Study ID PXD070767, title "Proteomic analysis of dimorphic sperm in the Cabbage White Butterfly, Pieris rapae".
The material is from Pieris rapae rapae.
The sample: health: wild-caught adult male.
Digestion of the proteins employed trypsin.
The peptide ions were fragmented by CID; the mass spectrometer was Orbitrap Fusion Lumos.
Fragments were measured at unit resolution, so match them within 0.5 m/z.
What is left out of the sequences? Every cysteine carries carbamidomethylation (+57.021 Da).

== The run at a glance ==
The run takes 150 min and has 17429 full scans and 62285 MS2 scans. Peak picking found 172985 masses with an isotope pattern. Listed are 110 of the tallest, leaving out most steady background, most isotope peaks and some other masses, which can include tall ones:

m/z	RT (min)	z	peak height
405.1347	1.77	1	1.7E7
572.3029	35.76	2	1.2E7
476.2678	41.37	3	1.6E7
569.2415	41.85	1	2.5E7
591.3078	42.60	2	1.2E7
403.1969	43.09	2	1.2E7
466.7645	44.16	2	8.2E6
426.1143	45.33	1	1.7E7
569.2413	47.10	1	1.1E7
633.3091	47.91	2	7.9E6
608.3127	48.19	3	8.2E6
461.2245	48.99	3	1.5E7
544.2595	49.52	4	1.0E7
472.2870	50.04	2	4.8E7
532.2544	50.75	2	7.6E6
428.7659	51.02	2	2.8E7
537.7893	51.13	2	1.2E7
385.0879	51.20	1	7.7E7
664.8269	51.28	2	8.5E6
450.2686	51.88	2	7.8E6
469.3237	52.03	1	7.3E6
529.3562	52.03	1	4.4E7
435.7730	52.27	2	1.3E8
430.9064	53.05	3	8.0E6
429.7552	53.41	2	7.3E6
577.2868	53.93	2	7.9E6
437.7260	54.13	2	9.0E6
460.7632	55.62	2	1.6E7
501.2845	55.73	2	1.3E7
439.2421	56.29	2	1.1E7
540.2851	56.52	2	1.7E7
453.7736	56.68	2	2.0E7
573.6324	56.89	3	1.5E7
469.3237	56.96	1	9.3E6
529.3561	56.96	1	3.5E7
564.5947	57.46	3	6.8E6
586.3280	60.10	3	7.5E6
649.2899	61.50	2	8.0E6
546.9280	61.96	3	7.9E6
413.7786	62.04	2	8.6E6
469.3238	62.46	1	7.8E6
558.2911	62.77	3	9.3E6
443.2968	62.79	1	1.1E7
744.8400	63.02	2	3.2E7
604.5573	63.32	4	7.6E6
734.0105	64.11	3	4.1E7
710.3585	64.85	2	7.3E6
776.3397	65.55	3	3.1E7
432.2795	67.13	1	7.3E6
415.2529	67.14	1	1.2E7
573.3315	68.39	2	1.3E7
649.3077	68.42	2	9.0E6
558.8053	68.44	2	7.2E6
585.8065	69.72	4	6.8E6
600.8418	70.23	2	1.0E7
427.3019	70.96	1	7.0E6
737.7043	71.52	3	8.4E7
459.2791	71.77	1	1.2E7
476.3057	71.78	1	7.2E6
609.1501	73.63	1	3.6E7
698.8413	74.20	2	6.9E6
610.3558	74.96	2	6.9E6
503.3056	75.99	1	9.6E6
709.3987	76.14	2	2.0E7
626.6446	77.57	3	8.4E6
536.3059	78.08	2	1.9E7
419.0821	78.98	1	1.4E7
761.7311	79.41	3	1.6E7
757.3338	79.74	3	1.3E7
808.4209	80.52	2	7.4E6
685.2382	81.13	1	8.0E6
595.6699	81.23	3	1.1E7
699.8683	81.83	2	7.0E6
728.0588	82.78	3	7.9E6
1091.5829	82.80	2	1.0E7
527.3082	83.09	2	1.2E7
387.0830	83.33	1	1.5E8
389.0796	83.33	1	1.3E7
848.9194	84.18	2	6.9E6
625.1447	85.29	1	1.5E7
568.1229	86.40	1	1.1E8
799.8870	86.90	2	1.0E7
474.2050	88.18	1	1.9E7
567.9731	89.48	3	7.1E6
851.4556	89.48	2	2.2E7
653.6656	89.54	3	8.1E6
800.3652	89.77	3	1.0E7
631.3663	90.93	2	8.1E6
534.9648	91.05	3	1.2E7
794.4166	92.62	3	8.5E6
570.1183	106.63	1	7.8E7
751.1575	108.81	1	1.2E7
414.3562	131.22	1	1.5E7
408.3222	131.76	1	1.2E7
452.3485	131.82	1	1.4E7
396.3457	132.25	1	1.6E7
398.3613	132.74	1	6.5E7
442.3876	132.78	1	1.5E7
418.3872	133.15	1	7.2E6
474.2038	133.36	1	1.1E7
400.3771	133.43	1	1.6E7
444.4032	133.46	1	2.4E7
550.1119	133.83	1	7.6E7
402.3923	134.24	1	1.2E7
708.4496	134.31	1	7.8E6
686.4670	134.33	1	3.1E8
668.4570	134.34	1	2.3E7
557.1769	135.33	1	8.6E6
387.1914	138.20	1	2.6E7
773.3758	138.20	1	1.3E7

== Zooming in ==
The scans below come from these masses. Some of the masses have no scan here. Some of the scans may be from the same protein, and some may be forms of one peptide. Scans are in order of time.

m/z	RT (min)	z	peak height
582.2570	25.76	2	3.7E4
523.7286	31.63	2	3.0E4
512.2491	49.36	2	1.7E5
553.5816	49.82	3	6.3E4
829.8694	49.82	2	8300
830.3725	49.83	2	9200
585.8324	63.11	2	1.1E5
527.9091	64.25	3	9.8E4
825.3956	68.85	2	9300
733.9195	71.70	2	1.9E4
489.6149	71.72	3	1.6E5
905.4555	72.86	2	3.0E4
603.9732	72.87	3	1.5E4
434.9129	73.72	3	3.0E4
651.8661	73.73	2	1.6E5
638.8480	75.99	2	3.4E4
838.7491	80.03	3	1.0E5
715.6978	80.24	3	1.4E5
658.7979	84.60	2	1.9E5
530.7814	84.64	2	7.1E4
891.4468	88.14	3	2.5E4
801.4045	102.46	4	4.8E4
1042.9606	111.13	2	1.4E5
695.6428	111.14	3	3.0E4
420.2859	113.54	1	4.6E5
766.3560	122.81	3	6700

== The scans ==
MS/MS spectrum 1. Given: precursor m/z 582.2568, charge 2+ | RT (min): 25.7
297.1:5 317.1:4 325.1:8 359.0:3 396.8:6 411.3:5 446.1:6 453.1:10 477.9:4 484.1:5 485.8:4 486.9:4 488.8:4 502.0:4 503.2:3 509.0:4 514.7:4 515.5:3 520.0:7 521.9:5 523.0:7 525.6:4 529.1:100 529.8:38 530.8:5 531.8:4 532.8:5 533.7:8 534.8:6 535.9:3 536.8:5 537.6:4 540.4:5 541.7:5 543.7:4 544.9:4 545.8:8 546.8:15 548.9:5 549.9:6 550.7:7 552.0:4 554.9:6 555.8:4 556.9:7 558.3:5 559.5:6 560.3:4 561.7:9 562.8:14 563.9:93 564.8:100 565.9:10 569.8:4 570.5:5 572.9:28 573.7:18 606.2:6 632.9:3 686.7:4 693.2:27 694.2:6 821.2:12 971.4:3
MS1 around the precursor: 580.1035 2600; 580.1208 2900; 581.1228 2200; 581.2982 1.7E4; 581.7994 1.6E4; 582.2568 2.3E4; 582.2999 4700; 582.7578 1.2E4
Best match: ENVQSCEAAR
Assignment confidence: high
Source protein: Tektin (PIBRA_LOCUS6408, A0A9P0TFT9, Pieris brassicae)
Peak identities: y3 +AAR at 317.1; y4 +E at 446.1; y5 +C at 606.2; y6 +S at 693.2; y7 +Q at 821.2; b5 at 558.3; b3-H2O at 325.1; b4-H2O at 453.1; b9-H2O at 971.4; parent-H2O++ at 572.9; y6 13C at 694.2

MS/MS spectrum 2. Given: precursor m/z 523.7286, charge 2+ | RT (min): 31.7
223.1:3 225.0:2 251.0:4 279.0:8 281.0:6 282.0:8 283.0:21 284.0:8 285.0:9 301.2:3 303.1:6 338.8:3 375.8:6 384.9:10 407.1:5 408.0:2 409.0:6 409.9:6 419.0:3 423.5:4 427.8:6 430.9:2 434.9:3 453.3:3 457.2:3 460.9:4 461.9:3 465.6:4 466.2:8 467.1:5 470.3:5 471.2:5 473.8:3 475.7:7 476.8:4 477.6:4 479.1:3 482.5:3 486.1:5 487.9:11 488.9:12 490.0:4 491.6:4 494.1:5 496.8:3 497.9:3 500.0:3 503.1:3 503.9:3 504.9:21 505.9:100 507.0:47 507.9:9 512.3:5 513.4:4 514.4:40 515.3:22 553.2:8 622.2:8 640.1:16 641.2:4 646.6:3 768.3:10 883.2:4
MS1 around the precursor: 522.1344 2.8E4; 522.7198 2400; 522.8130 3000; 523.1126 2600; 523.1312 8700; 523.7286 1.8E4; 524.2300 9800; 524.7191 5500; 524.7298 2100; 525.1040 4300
Best match: YDQSSYAGR
Assignment confidence: high
Source protein: Sidoreflexin (PIBRA_LOCUS11158, A0A9P0TTD6, Pieris brassicae)
Peak identities: y3 +AGR at 303.1; y4 +Y at 466.2; y5 +S at 553.2; y6 +S at 640.1; y7 +Q at 768.3; y7++ at 384.9; b2 +YD at 279.0; b3 +Q at 407.1; b4 +S at 494.1; y3-H2O at 285.0; y6-H2O at 622.2; a2 at 251.0; parent-H2O++ at 514.4; y6 13C at 641.2

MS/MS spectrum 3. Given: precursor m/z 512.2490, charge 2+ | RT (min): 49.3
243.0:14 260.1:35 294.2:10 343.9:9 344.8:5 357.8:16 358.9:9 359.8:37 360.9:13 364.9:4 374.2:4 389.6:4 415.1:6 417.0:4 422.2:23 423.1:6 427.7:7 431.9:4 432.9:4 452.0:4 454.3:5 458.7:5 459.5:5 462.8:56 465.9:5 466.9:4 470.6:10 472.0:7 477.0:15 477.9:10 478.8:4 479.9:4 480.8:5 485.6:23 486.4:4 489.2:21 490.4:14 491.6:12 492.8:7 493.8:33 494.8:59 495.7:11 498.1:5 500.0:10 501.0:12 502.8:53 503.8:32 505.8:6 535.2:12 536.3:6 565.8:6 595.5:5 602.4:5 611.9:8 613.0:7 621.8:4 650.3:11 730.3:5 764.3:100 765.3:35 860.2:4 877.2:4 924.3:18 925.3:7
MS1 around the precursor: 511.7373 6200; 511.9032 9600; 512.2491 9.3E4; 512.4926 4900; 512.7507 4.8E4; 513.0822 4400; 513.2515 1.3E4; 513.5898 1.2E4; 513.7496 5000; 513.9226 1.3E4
Best match: VCNDIGAFK
Assignment confidence: high
Source protein: Tektin (PIBRA_LOCUS6408, A0A9P0TFT9, Pieris brassicae)
Peak identities: y2 +FK at 294.2; y4 +GA at 422.2; y5 +I at 535.2; y6 +D at 650.3; y7 +N at 764.3; y8 +C at 924.3; y8++ at 462.8; b2 +VC at 260.1; b3 +N at 374.2; b4 +D at 489.2; b5 +I at 602.4; b7 +GA at 730.3; b8 +F at 877.2; b4-NH3 at 472.0; parent-H2O++ at 502.8; y4 13C at 423.1; y5 13C at 536.3; y7 13C at 765.3; y8 13C at 925.3

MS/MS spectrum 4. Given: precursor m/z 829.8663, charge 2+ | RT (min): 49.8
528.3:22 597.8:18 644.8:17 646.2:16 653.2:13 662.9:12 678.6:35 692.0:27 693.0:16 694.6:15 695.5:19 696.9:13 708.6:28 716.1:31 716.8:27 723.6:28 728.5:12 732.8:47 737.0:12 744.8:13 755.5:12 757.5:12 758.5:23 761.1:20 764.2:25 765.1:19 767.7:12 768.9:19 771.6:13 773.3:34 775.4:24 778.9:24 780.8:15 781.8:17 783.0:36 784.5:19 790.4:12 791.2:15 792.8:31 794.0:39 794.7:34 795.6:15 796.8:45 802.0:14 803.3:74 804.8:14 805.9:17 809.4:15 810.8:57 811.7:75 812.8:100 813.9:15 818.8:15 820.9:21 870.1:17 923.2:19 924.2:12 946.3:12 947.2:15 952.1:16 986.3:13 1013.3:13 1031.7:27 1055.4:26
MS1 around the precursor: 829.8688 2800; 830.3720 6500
Best match: YLYDSAYHPDTGEK
Assignment confidence: fairly high
Source protein: Sidoreflexin (PIBRA_LOCUS11158, A0A9P0TTD6, Pieris brassicae)
Peak identities: y6 at 646.2; y8 +YH at 946.3; parent-H2O++ at 820.9

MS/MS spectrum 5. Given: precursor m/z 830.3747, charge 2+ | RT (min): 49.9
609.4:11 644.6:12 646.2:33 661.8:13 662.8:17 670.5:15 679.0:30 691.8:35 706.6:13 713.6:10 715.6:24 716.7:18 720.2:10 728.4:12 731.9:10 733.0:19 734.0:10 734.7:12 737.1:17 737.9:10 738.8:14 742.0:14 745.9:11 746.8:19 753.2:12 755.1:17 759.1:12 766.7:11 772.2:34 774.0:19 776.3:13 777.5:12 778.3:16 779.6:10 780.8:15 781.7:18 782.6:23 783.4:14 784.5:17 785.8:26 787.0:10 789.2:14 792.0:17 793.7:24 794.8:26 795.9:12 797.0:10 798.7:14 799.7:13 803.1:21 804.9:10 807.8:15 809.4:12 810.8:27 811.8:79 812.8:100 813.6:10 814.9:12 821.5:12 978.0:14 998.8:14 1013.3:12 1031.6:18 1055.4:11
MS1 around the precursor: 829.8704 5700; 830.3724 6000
Best match: no reliable match

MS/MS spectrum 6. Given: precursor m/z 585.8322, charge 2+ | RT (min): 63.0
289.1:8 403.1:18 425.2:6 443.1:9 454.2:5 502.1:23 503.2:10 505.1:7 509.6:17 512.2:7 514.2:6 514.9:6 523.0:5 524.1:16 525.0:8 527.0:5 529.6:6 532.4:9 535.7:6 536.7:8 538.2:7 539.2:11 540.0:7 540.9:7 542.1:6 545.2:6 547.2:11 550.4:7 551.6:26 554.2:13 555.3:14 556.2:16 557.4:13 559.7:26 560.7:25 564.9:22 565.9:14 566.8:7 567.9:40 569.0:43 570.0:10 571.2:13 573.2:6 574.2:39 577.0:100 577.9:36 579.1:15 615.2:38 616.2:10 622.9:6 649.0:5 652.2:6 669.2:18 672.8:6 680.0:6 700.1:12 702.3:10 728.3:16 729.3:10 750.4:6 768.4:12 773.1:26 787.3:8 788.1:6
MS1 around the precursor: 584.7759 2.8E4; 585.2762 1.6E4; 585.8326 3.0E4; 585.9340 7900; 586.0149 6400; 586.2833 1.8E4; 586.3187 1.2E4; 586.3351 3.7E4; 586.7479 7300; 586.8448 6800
Best match: GSLNAILVNGGR
Assignment confidence: high
Source protein: Tektin (PIBRA_LOCUS6408, A0A9P0TFT9, Pieris brassicae)
Peak identities: y3 +GGR at 289.1; y4 +N at 403.1; y5 +V at 502.1; y6 +L at 615.2; y7 +I at 728.3; b5 at 443.1; b6 +I at 556.2; b7 +L at 669.2; b8 +V at 768.4; b5-H2O at 425.2; b6-H2O at 538.2; b6-NH3 at 539.2; b8-H2O at 750.4; parent-H2O++ at 577.0; y6 13C at 616.2

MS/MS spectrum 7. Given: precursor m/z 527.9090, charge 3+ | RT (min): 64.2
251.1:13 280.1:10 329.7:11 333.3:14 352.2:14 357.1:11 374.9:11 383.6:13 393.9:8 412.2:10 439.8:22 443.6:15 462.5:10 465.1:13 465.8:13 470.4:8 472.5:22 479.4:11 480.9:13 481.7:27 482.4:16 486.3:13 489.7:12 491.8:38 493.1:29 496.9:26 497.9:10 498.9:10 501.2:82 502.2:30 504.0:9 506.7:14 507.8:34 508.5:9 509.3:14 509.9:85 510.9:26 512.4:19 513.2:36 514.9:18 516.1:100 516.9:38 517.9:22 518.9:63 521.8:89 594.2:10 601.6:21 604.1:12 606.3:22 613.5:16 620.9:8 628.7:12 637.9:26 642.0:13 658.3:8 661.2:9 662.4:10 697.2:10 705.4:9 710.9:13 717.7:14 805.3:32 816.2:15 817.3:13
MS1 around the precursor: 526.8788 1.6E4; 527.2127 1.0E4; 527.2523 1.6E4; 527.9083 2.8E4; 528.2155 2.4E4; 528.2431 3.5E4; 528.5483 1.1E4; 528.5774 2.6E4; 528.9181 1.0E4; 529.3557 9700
Best match: CFGHYTGTWDLPK
Assignment confidence: high
Source protein: Cilia- and flagella-associated protein 126 (PIBRA_LOCUS10842, A0A9P0TLZ8, Pieris brassicae)
Peak identities: y3 +LPK at 357.1; y5 +WD at 658.3; y11++ at 637.9; b5++ at 333.3; b6++ +T at 383.6; b7++ +G at 412.2; b10++ +TWD at 613.5; a2 at 280.1

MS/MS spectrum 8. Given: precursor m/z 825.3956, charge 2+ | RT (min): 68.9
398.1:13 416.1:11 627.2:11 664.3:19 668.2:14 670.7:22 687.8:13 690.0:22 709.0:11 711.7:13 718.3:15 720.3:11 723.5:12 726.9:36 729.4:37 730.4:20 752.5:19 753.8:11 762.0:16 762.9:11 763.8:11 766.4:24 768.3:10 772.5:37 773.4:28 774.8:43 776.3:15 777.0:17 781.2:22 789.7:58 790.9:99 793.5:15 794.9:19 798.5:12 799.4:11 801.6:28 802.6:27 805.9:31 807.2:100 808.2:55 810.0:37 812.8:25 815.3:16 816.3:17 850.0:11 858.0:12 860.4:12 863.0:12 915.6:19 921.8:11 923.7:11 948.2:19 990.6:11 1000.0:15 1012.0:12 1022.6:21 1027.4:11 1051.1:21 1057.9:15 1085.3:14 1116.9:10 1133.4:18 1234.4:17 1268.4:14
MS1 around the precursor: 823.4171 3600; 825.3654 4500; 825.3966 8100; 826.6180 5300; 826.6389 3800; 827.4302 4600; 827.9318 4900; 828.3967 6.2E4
Best match: SGELMNGTPVFTPDGK
Assignment confidence: low
Source protein: Sidoreflexin (PIBRA_LOCUS11158, A0A9P0TTD6, Pieris brassicae), if the peptide is right
Peak identities: y4 at 416.1; y6 +FT at 664.3; y8 +PV at 860.4; b11 at 1133.4; b12 +T at 1234.4; parent-H2O++ at 816.3

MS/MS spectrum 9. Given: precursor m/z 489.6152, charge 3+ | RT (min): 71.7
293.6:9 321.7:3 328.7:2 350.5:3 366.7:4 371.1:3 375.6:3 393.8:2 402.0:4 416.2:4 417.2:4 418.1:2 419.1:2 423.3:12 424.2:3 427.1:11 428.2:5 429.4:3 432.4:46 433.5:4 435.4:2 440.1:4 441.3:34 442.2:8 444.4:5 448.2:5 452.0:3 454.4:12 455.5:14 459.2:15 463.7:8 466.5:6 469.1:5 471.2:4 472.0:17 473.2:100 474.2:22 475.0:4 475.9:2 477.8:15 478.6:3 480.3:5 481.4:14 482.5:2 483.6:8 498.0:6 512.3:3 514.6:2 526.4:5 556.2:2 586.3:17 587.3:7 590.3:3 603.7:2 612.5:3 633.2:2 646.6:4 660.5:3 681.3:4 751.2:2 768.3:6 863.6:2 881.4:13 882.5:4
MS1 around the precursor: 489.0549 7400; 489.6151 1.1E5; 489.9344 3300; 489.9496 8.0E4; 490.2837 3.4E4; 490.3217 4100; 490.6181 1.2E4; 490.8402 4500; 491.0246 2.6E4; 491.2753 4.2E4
Best match: IHETVTSLLGQLR
Assignment confidence: high
Source protein: Tektin (PIBRA_LOCUS6408, A0A9P0TFT9, Pieris brassicae)
Peak identities: y3 +QLR at 416.2; y4 +G at 473.2; y5 +L at 586.3; y5++ at 293.6; b6 at 681.3; b7 +S at 768.3; b8 +L at 881.4; b8++ at 441.3; b8-H2O++ at 432.4; parent-H2O+++ at 483.6; y4 13C at 474.2; y5 13C at 587.3; b8 13C at 882.5

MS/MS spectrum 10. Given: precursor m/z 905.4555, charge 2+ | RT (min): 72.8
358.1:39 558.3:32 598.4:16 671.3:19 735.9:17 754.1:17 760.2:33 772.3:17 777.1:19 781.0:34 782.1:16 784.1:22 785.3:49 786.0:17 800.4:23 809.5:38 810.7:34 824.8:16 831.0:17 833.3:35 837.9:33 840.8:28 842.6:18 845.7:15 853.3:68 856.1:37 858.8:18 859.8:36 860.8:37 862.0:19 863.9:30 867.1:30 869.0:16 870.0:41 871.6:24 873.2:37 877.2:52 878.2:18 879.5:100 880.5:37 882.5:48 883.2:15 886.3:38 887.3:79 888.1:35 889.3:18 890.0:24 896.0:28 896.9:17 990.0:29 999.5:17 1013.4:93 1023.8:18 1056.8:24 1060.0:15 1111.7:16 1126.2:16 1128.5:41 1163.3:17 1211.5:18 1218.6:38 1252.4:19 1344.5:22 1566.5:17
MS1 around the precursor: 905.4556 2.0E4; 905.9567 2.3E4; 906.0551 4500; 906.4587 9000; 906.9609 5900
Best match: TMAYNTETINLSLNPK
Assignment confidence: high
Source protein: Tektin (PIBRA_LOCUS6408, A0A9P0TFT9, Pieris brassicae)
Peak identities: y3 +NPK at 358.1; y5 +SL at 558.3; y6 +L at 671.3; y7 +N at 785.3; y9 +TI at 999.5; y10 +E at 1128.5; y13++ +YNT at 754.1; b11 at 1252.4; b14 +SLN at 1566.5

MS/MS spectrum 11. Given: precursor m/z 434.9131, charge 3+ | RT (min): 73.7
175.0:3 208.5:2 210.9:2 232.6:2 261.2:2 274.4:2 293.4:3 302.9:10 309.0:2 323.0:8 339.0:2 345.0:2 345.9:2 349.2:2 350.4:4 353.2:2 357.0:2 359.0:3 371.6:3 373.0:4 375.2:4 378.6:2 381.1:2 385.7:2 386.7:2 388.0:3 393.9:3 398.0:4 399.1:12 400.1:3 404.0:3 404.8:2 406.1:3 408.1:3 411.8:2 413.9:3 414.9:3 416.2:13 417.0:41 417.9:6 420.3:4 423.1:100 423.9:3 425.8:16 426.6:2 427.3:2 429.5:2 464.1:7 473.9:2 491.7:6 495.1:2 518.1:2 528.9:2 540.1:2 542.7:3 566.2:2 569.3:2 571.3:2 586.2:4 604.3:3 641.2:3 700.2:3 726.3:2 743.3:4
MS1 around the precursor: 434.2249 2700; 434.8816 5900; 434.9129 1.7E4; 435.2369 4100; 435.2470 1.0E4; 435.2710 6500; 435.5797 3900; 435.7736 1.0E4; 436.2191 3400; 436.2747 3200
Best match: LEETLLSTLQR
Assignment confidence: fairly high
Source protein: Tektin (PIBRA_LOCUS6408, A0A9P0TFT9, Pieris brassicae)
Peak identities: y1 +R at 175.0; y3 +LQ at 416.2; y5 +ST at 604.3; y3-NH3 at 399.1; y5++ or y2 at 302.9; y3-NH3 13C at 400.1

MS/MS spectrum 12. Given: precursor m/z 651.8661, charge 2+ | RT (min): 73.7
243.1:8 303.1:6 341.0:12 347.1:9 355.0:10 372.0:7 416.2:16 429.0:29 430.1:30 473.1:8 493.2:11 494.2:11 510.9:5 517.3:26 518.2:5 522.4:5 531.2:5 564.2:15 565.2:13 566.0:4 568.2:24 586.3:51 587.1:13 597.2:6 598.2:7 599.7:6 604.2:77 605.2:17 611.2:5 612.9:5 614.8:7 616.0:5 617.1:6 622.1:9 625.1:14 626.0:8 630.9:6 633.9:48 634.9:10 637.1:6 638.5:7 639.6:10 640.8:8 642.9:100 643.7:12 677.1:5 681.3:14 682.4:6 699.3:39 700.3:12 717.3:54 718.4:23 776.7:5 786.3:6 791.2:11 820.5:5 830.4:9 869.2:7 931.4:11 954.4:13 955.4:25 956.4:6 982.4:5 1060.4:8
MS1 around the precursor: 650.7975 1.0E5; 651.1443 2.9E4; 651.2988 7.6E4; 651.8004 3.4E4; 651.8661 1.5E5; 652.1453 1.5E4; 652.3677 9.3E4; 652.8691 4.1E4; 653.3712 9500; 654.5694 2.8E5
Best match: LEETLLSTLQR
Assignment confidence: high
Source protein: Tektin (PIBRA_LOCUS6408, A0A9P0TFT9, Pieris brassicae)
Peak identities: y2 +QR at 303.1; y3 +L at 416.2; y4 +T at 517.3; y5 +S at 604.2; y6 +L at 717.3; y7 +L at 830.4; y8 +T at 931.4; b2 +LE at 243.1; b3 +E at 372.0; b4 +T at 473.1; b5 +L at 586.3; b6 +L at 699.3; b7 +S at 786.3; b5-H2O at 568.2; b6-H2O at 681.3; b9-H2O at 982.4; parent-H2O++ at 642.9; y4 13C at 518.2; b5 13C at 587.1; y5 13C at 605.2; b6-H2O 13C at 682.4; y6 13C at 718.4

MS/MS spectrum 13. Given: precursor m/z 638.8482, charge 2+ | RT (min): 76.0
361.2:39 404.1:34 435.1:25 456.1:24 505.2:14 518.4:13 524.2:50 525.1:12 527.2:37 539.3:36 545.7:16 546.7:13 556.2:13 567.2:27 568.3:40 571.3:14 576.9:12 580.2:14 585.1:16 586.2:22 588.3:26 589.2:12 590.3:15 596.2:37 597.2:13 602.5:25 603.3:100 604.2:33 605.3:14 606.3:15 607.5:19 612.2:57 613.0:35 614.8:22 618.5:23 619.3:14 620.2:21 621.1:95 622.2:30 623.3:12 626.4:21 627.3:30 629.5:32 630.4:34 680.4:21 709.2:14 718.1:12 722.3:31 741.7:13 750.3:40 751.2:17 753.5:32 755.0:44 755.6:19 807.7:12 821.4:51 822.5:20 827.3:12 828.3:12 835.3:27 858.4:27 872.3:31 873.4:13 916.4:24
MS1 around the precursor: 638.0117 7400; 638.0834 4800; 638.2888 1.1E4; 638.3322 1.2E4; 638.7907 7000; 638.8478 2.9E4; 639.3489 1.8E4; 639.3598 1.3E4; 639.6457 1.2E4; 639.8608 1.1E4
Best match: GEVGLAIIYGER
Assignment confidence: fairly high
Source protein: Collagen IV NC1 domain-containing protein (PIBRA_LOCUS2716, A0A9P0T9R2, Pieris brassicae)
Peak identities: y3 +GER at 361.2; y4 +Y at 524.2; y6 +II at 750.3; y7 +A at 821.4; b5 at 456.1; b6 +A at 527.2; b8 +II at 753.5; b9 +Y at 916.4; y4 13C at 525.1; y6 13C at 751.2; y7 13C at 822.5

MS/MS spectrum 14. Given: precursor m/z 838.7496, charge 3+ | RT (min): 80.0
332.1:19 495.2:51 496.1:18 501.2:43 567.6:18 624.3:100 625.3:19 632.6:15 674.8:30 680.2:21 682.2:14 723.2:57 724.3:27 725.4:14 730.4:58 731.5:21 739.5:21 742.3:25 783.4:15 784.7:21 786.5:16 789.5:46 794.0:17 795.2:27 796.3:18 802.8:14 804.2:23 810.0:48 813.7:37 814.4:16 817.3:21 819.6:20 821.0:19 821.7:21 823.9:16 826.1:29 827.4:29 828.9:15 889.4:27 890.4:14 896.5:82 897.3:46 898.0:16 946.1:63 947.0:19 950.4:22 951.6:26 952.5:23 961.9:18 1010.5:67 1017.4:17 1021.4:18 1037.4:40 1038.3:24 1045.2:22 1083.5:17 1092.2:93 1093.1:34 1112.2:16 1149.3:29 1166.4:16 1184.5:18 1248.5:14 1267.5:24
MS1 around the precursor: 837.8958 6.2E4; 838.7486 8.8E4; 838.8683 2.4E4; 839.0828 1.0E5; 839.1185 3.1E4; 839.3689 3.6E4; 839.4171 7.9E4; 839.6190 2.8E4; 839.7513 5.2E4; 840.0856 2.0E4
Best match: HNDTVLDPEIITESNIVEYNAK
Assignment confidence: high
Source protein: Tektin (PIBRA_LOCUS6408, A0A9P0TFT9, Pieris brassicae)
Peak identities: y3 +NAK at 332.1; y4 +Y at 495.2; y6 +VE at 723.2; y8 +NI at 950.4; y9 +S at 1037.4; y10 +E at 1166.4; y11 +T at 1267.5; b6 at 680.2; b7 +D at 795.2; b9 +PE at 1021.4; b10++ +I at 567.6; b12++ +IT at 674.8; b13++ +E at 739.5; b16++ +SNI at 896.5; b17++ +V at 946.1; b18++ +E at 1010.5; b19++ +Y at 1092.2; b21++ +NA at 1184.5; b13-H2O++ at 730.4; y5 or b11++ at 624.3; y4 13C at 496.1; y6 13C at 724.3; y9 13C at 1038.3

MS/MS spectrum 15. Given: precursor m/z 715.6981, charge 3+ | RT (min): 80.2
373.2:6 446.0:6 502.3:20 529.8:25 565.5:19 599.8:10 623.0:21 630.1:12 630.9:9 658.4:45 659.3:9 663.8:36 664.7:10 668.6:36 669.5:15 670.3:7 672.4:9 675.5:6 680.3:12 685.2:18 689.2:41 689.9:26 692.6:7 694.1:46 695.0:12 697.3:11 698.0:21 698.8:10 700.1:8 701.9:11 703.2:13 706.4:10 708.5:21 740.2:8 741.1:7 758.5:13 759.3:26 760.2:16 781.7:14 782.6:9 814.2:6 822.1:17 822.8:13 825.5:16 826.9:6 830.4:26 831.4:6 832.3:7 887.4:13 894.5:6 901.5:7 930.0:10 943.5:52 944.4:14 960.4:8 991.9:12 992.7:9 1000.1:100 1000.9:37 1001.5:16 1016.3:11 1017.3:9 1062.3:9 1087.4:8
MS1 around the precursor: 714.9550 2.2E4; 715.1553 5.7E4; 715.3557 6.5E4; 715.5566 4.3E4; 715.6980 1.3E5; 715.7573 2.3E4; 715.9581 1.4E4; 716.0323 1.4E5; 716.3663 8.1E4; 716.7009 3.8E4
Best match: SNRFEPDLVADAAEQELIK
Assignment confidence: high
Source protein: Tektin (PIBRA_LOCUS6408, A0A9P0TFT9, Pieris brassicae)
Peak identities: y3 +LIK at 373.2; y4 +E at 502.3; y6 +EQ at 759.3; y7 +A at 830.4; y8 +A at 901.5; y9 +D at 1016.3; y10 +A at 1087.4; y16++ at 894.5; b9++ at 529.8; b10++ +A at 565.5; b11++ +D at 623.0; b12++ +A at 658.4; b13++ +A at 694.1; b14++ +E at 758.5; b17++ +QEL at 943.5; b18++ +I at 1000.1; y6 13C at 760.2; y7 13C at 831.4

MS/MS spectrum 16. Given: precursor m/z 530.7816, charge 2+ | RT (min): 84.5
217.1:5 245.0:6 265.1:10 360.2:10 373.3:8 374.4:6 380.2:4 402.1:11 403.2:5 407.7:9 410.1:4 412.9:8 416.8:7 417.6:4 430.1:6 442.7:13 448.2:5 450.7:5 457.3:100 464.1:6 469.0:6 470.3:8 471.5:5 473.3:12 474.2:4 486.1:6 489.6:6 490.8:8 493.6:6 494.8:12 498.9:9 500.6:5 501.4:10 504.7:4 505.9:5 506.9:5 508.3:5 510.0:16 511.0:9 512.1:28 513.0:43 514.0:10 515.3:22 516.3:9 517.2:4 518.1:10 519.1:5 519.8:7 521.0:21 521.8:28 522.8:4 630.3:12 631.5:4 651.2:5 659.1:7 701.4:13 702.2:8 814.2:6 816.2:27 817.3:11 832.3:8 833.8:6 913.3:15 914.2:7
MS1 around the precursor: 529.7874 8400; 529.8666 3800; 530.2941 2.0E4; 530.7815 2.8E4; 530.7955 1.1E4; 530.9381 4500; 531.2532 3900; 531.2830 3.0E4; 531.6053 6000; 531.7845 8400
Best match: FPDWINLR
Assignment confidence: medium
Source protein: Cilia- and flagella-associated protein 126 (PIBRA_LOCUS10842, A0A9P0TLZ8, Pieris brassicae), if the peptide is right
Peak identities: y3 +NLR at 402.1; y4 +I at 515.3; y5 +W at 701.4; y6 +D at 816.2; y7 +P at 913.3; y7++ at 457.3; b2 +FP at 245.0; b3 +D at 360.2; b5 +WI at 659.1; a2 at 217.1; parent-H2O++ at 521.8; y4 13C at 516.3; y5 13C at 702.2; y6 13C at 817.3; y7 13C at 914.2

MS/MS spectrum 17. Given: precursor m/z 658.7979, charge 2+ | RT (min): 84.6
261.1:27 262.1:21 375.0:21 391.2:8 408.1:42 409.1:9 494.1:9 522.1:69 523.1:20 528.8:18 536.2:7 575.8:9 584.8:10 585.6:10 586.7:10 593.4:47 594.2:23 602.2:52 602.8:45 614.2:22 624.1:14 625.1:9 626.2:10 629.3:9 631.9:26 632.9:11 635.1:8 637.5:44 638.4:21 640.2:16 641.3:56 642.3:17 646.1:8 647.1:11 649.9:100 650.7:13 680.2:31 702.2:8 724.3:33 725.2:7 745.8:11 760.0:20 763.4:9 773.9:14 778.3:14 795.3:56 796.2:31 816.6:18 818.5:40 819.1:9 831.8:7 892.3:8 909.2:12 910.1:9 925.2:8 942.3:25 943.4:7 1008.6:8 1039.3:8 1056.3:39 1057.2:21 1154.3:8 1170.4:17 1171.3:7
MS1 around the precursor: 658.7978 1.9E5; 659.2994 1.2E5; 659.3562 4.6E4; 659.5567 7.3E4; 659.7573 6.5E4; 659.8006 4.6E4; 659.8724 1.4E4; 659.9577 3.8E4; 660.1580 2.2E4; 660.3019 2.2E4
Best match: (+42.01)-AFNFDSGQFNK
Assignment confidence: high
Source protein: Cilia- and flagella-associated protein 126 (PIBRA_LOCUS10842, A0A9P0TLZ8, Pieris brassicae)
Peak identities: y3 +FNK at 408.1; y4 +Q at 536.2; y5 +G at 593.4; y6 +S at 680.2; y7 +D at 795.3; y8 +F at 942.3; y9++ +N at 528.8; y10++ +F at 602.2; b3 +(+42.01)-AFN at 375.0; b4 +F at 522.1; b6 +DS at 724.3; b8 +GQ at 909.2; b10 +FN at 1170.4; y3-NH3 at 391.2; y7-NH3 at 778.3; y8-NH3 at 925.2; b8-NH3 at 892.3; a4 at 494.1; b2 or y2 at 261.1; y9 or b9 at 1056.3; parent-H2O++ at 649.9; y3 13C at 409.1; b4 13C at 523.1; b6 13C at 725.2; y7 13C at 796.2; y8 13C at 943.4; b10 13C at 1171.3

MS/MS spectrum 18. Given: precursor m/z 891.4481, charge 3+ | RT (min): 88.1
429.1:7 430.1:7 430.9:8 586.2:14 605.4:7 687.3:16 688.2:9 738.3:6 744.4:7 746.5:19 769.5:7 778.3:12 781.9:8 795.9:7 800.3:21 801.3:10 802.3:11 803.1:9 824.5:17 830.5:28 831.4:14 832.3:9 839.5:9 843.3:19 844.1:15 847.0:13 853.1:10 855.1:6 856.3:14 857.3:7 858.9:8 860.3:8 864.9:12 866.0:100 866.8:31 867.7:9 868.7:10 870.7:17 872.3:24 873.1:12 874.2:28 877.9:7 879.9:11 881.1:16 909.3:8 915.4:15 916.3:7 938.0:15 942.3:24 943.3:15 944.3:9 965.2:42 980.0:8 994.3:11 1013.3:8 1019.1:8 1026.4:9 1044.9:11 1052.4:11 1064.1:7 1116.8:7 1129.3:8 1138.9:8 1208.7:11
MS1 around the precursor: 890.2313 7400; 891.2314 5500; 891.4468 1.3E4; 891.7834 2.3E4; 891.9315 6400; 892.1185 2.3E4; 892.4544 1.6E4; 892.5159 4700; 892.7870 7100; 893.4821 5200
Best match: SDDAELLVVAPAPGEPVPDLDAPEQK
Assignment confidence: fairly high
Source protein: PDZ domain-containing protein (PIBRA_LOCUS12041, A0A9P0TV93, Pieris brassicae)
Peak identities: y6 at 687.3; y7 +L at 800.3; y8 +D at 915.4; y11 +PVP at 1208.7; y14++ +PGE at 746.5; y16++ +PA at 830.5; y17++ +A at 866.0; y19++ +VV at 965.2; b7 at 744.4; b8 +V at 843.3; b18++ at 879.9; y6 13C at 688.2; y7 13C at 801.3; y8 13C at 916.3

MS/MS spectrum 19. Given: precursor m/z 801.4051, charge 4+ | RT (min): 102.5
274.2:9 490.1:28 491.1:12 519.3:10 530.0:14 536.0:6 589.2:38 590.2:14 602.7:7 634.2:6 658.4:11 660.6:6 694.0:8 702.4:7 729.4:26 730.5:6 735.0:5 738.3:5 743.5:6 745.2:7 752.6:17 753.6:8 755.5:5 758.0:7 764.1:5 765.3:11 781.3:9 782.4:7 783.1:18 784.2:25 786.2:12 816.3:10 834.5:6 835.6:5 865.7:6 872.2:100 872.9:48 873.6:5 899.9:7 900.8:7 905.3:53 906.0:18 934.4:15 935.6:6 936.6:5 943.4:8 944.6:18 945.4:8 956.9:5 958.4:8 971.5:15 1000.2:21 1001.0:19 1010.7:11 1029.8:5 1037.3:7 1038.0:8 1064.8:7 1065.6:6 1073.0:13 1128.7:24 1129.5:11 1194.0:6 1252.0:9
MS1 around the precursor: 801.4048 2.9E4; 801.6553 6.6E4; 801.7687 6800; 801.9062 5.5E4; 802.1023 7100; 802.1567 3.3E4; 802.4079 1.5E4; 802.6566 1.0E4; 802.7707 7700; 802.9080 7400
Relative to scan 15, the neutral mass is about 1057.52 Da heavier. Recurring here: scan 15's b9++, b12++, b13++ and b18++.
Best match: SNRFEPDLVADAAEQELIKEMNLVSEVR
Assignment confidence: high
Source protein: Tektin (PIBRA_LOCUS6408, A0A9P0TFT9, Pieris brassicae)
Peak identities: y2 +VR at 274.2; y4 +SE at 490.1; y5 +V at 589.2; y6 +L at 702.4; y7 +N at 816.3; y10++ +KEM at 602.7; y16++ at 944.6; y19++ +ADA at 1073.0; b5 at 634.2; b9++ at 530.0; b12++ +ADA at 658.4; b13++ +A at 694.0; b18++ at 1000.2; b20++ +KE at 1128.7; b20+++ at 752.6; b21++ +M at 1194.0; b23+++ +NL at 872.2; b24+++ +V at 905.3; b17-H2O++ or b25+++ at 934.4; y4 13C at 491.1; y5 13C at 590.2

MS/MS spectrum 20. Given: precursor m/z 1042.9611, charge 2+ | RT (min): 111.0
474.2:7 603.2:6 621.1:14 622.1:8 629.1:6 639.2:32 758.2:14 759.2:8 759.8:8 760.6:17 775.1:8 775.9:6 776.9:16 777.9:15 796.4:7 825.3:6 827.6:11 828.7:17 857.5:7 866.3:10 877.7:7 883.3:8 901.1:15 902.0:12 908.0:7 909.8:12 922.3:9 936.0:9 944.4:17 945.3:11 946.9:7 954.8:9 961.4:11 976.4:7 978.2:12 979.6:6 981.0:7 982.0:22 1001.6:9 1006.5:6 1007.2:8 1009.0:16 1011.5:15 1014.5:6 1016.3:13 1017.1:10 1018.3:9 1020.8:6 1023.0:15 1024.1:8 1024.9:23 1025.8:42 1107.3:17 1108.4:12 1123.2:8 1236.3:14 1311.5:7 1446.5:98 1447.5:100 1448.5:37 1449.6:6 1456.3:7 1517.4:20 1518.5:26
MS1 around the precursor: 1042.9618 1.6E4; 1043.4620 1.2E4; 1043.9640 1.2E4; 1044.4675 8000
Best match: FGDFTAPLEYWEFFCR
Assignment confidence: high
Source protein: Tektin (PIBRA_LOCUS6408, A0A9P0TFT9, Pieris brassicae)
Peak identities: y4 at 629.1; y5 +E at 758.2; y6 +W at 944.4; y7 +Y at 1107.3; y8 +E at 1236.3; y10 +PL at 1446.5; y11 +A at 1517.4; y13++ +FT at 883.3; b6 at 639.2; b9 +PLE at 978.2; b6-H2O at 621.1; y5 13C at 759.2; y6 13C at 945.3; y7 13C at 1108.4; y10 13C at 1447.5

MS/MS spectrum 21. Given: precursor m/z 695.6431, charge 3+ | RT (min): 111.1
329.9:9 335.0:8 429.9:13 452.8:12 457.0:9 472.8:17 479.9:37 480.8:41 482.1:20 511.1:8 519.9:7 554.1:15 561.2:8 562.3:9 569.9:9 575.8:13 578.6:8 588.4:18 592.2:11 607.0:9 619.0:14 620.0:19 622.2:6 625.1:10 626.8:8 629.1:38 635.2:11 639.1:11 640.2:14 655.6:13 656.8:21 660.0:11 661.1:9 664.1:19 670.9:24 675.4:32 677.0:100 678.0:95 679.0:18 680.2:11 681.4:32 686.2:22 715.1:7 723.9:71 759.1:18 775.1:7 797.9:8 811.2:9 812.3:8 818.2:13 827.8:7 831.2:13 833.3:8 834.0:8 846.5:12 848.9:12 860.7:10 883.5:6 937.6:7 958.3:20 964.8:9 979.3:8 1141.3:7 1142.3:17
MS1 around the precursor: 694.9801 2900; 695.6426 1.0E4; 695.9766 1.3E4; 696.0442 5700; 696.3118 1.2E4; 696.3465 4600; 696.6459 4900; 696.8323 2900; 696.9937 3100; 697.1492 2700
Best match: FGDFTAPLEYWEFFCR
Assignment confidence: high
Source protein: Tektin (PIBRA_LOCUS6408, A0A9P0TFT9, Pieris brassicae)
Peak identities: y2 +CR at 335.0; y3 +F at 482.1; y4 +F at 629.1; y6++ +WE at 472.8; y8++ +EY at 619.0; y9++ +L at 675.4; y10++ +P at 723.9; y13++ +FTA at 883.5; b10 at 1141.3; b9-H2O++ at 480.8; b10-H2O++ at 562.3

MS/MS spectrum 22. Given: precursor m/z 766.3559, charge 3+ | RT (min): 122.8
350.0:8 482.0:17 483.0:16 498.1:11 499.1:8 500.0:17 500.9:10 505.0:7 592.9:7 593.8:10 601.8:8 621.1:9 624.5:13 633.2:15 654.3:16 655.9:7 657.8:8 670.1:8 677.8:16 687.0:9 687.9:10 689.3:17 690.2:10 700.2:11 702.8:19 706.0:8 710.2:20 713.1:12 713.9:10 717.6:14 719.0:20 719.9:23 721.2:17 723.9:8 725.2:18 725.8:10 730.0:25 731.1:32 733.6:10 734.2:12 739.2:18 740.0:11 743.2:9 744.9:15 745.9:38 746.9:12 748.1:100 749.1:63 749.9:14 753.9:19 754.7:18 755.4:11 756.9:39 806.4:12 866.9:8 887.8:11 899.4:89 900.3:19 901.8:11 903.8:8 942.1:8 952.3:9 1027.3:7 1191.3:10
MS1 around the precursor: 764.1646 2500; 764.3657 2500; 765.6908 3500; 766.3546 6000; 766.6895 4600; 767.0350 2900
Best match: CNYFATAISYWLSTIEDNK as its M+1 isotope
Assignment confidence: low
Source protein: Collagen IV NC1 domain-containing protein (PIBRA_LOCUS2716, A0A9P0T9R2, Pieris brassicae), if the peptide is right
Peak identities: y4 at 505.0; y7 +STI at 806.4; b10 at 1191.3; b11++ +W at 689.3; b12++ +L at 745.9; b6-H2O at 739.2

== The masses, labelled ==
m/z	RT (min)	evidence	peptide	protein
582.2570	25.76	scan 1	ENVQSCEAAR	Tektin (A0A9P0TFT9)
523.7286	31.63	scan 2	YDQSSYAGR	Sidoreflexin (A0A9P0TTD6)
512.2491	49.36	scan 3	VCNDIGAFK	Tektin (A0A9P0TFT9)
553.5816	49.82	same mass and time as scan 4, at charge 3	YLYDSAYHPDTGEK	Sidoreflexin (A0A9P0TTD6)
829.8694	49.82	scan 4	YLYDSAYHPDTGEK	Sidoreflexin (A0A9P0TTD6)
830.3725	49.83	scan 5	unlabelled	-
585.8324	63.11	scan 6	GSLNAILVNGGR	Tektin (A0A9P0TFT9)
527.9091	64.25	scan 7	CFGHYTGTWDLPK	Cilia- and flagella-associated protein 126 (A0A9P0TLZ8)
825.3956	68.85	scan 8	SGELMNGTPVFTPDGK (only a guess)	Sidoreflexin (A0A9P0TTD6), if the peptide is right
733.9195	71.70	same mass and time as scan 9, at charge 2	IHETVTSLLGQLR	Tektin (A0A9P0TFT9)
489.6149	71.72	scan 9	IHETVTSLLGQLR	Tektin (A0A9P0TFT9)
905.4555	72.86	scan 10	TMAYNTETINLSLNPK	Tektin (A0A9P0TFT9)
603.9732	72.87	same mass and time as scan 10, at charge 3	TMAYNTETINLSLNPK	Tektin (A0A9P0TFT9)
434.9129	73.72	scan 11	LEETLLSTLQR	Tektin (A0A9P0TFT9)
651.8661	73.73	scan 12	LEETLLSTLQR	Tektin (A0A9P0TFT9)
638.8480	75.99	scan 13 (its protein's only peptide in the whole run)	GEVGLAIIYGER	Collagen IV NC1 domain-containing protein (A0A9P0T9R2) (rests on one peptide)
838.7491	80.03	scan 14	HNDTVLDPEIITESNIVEYNAK	Tektin (A0A9P0TFT9)
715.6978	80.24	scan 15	SNRFEPDLVADAAEQELIK	Tektin (A0A9P0TFT9)
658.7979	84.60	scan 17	(+42.01)-AFNFDSGQFNK	Cilia- and flagella-associated protein 126 (A0A9P0TLZ8)
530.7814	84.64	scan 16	FPDWINLR (uncertain)	Cilia- and flagella-associated protein 126 (A0A9P0TLZ8), if the peptide is right
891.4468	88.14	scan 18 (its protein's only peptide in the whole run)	SDDAELLVVAPAPGEPVPDLDAPEQK	PDZ domain-containing protein (A0A9P0TV93) (rests on one peptide)
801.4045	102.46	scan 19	SNRFEPDLVADAAEQELIKEMNLVSEVR	Tektin (A0A9P0TFT9)
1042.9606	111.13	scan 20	FGDFTAPLEYWEFFCR	Tektin (A0A9P0TFT9)
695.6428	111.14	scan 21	FGDFTAPLEYWEFFCR	Tektin (A0A9P0TFT9)
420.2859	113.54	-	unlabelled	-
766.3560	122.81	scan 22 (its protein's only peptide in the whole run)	CNYFATAISYWLSTIEDNK as its M+1 isotope (uncertain)	Collagen IV NC1 domain-containing protein (A0A9P0T9R2), if the peptide is right (rests on one peptide)

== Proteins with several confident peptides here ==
- Scans 1, 3, 6, 9, 10, 11, 12, 14, 15, 19, 20 and 21: 10 peptides of Tektin (PIBRA_LOCUS6408, A0A9P0TFT9, Pieris brassicae). These scans cover residues 16-24, 118-139, 217-244, 276-291, 304-329, 337-348, 375-385 and 442-454 of its 504 residues.
- Scans 2 and 4: 2 peptides of Sidoreflexin (PIBRA_LOCUS11158, A0A9P0TTD6, Pieris brassicae). These scans cover residues 18-26 and 76-89 of its 325 residues. Scan 8 may belong here too.
- Scans 7 and 17: 2 peptides of Cilia- and flagella-associated protein 126 (PIBRA_LOCUS10842, A0A9P0TLZ8, Pieris brassicae). These scans cover residues 2-12 and 62-74 of its 643 residues. Scan 16 may belong here too.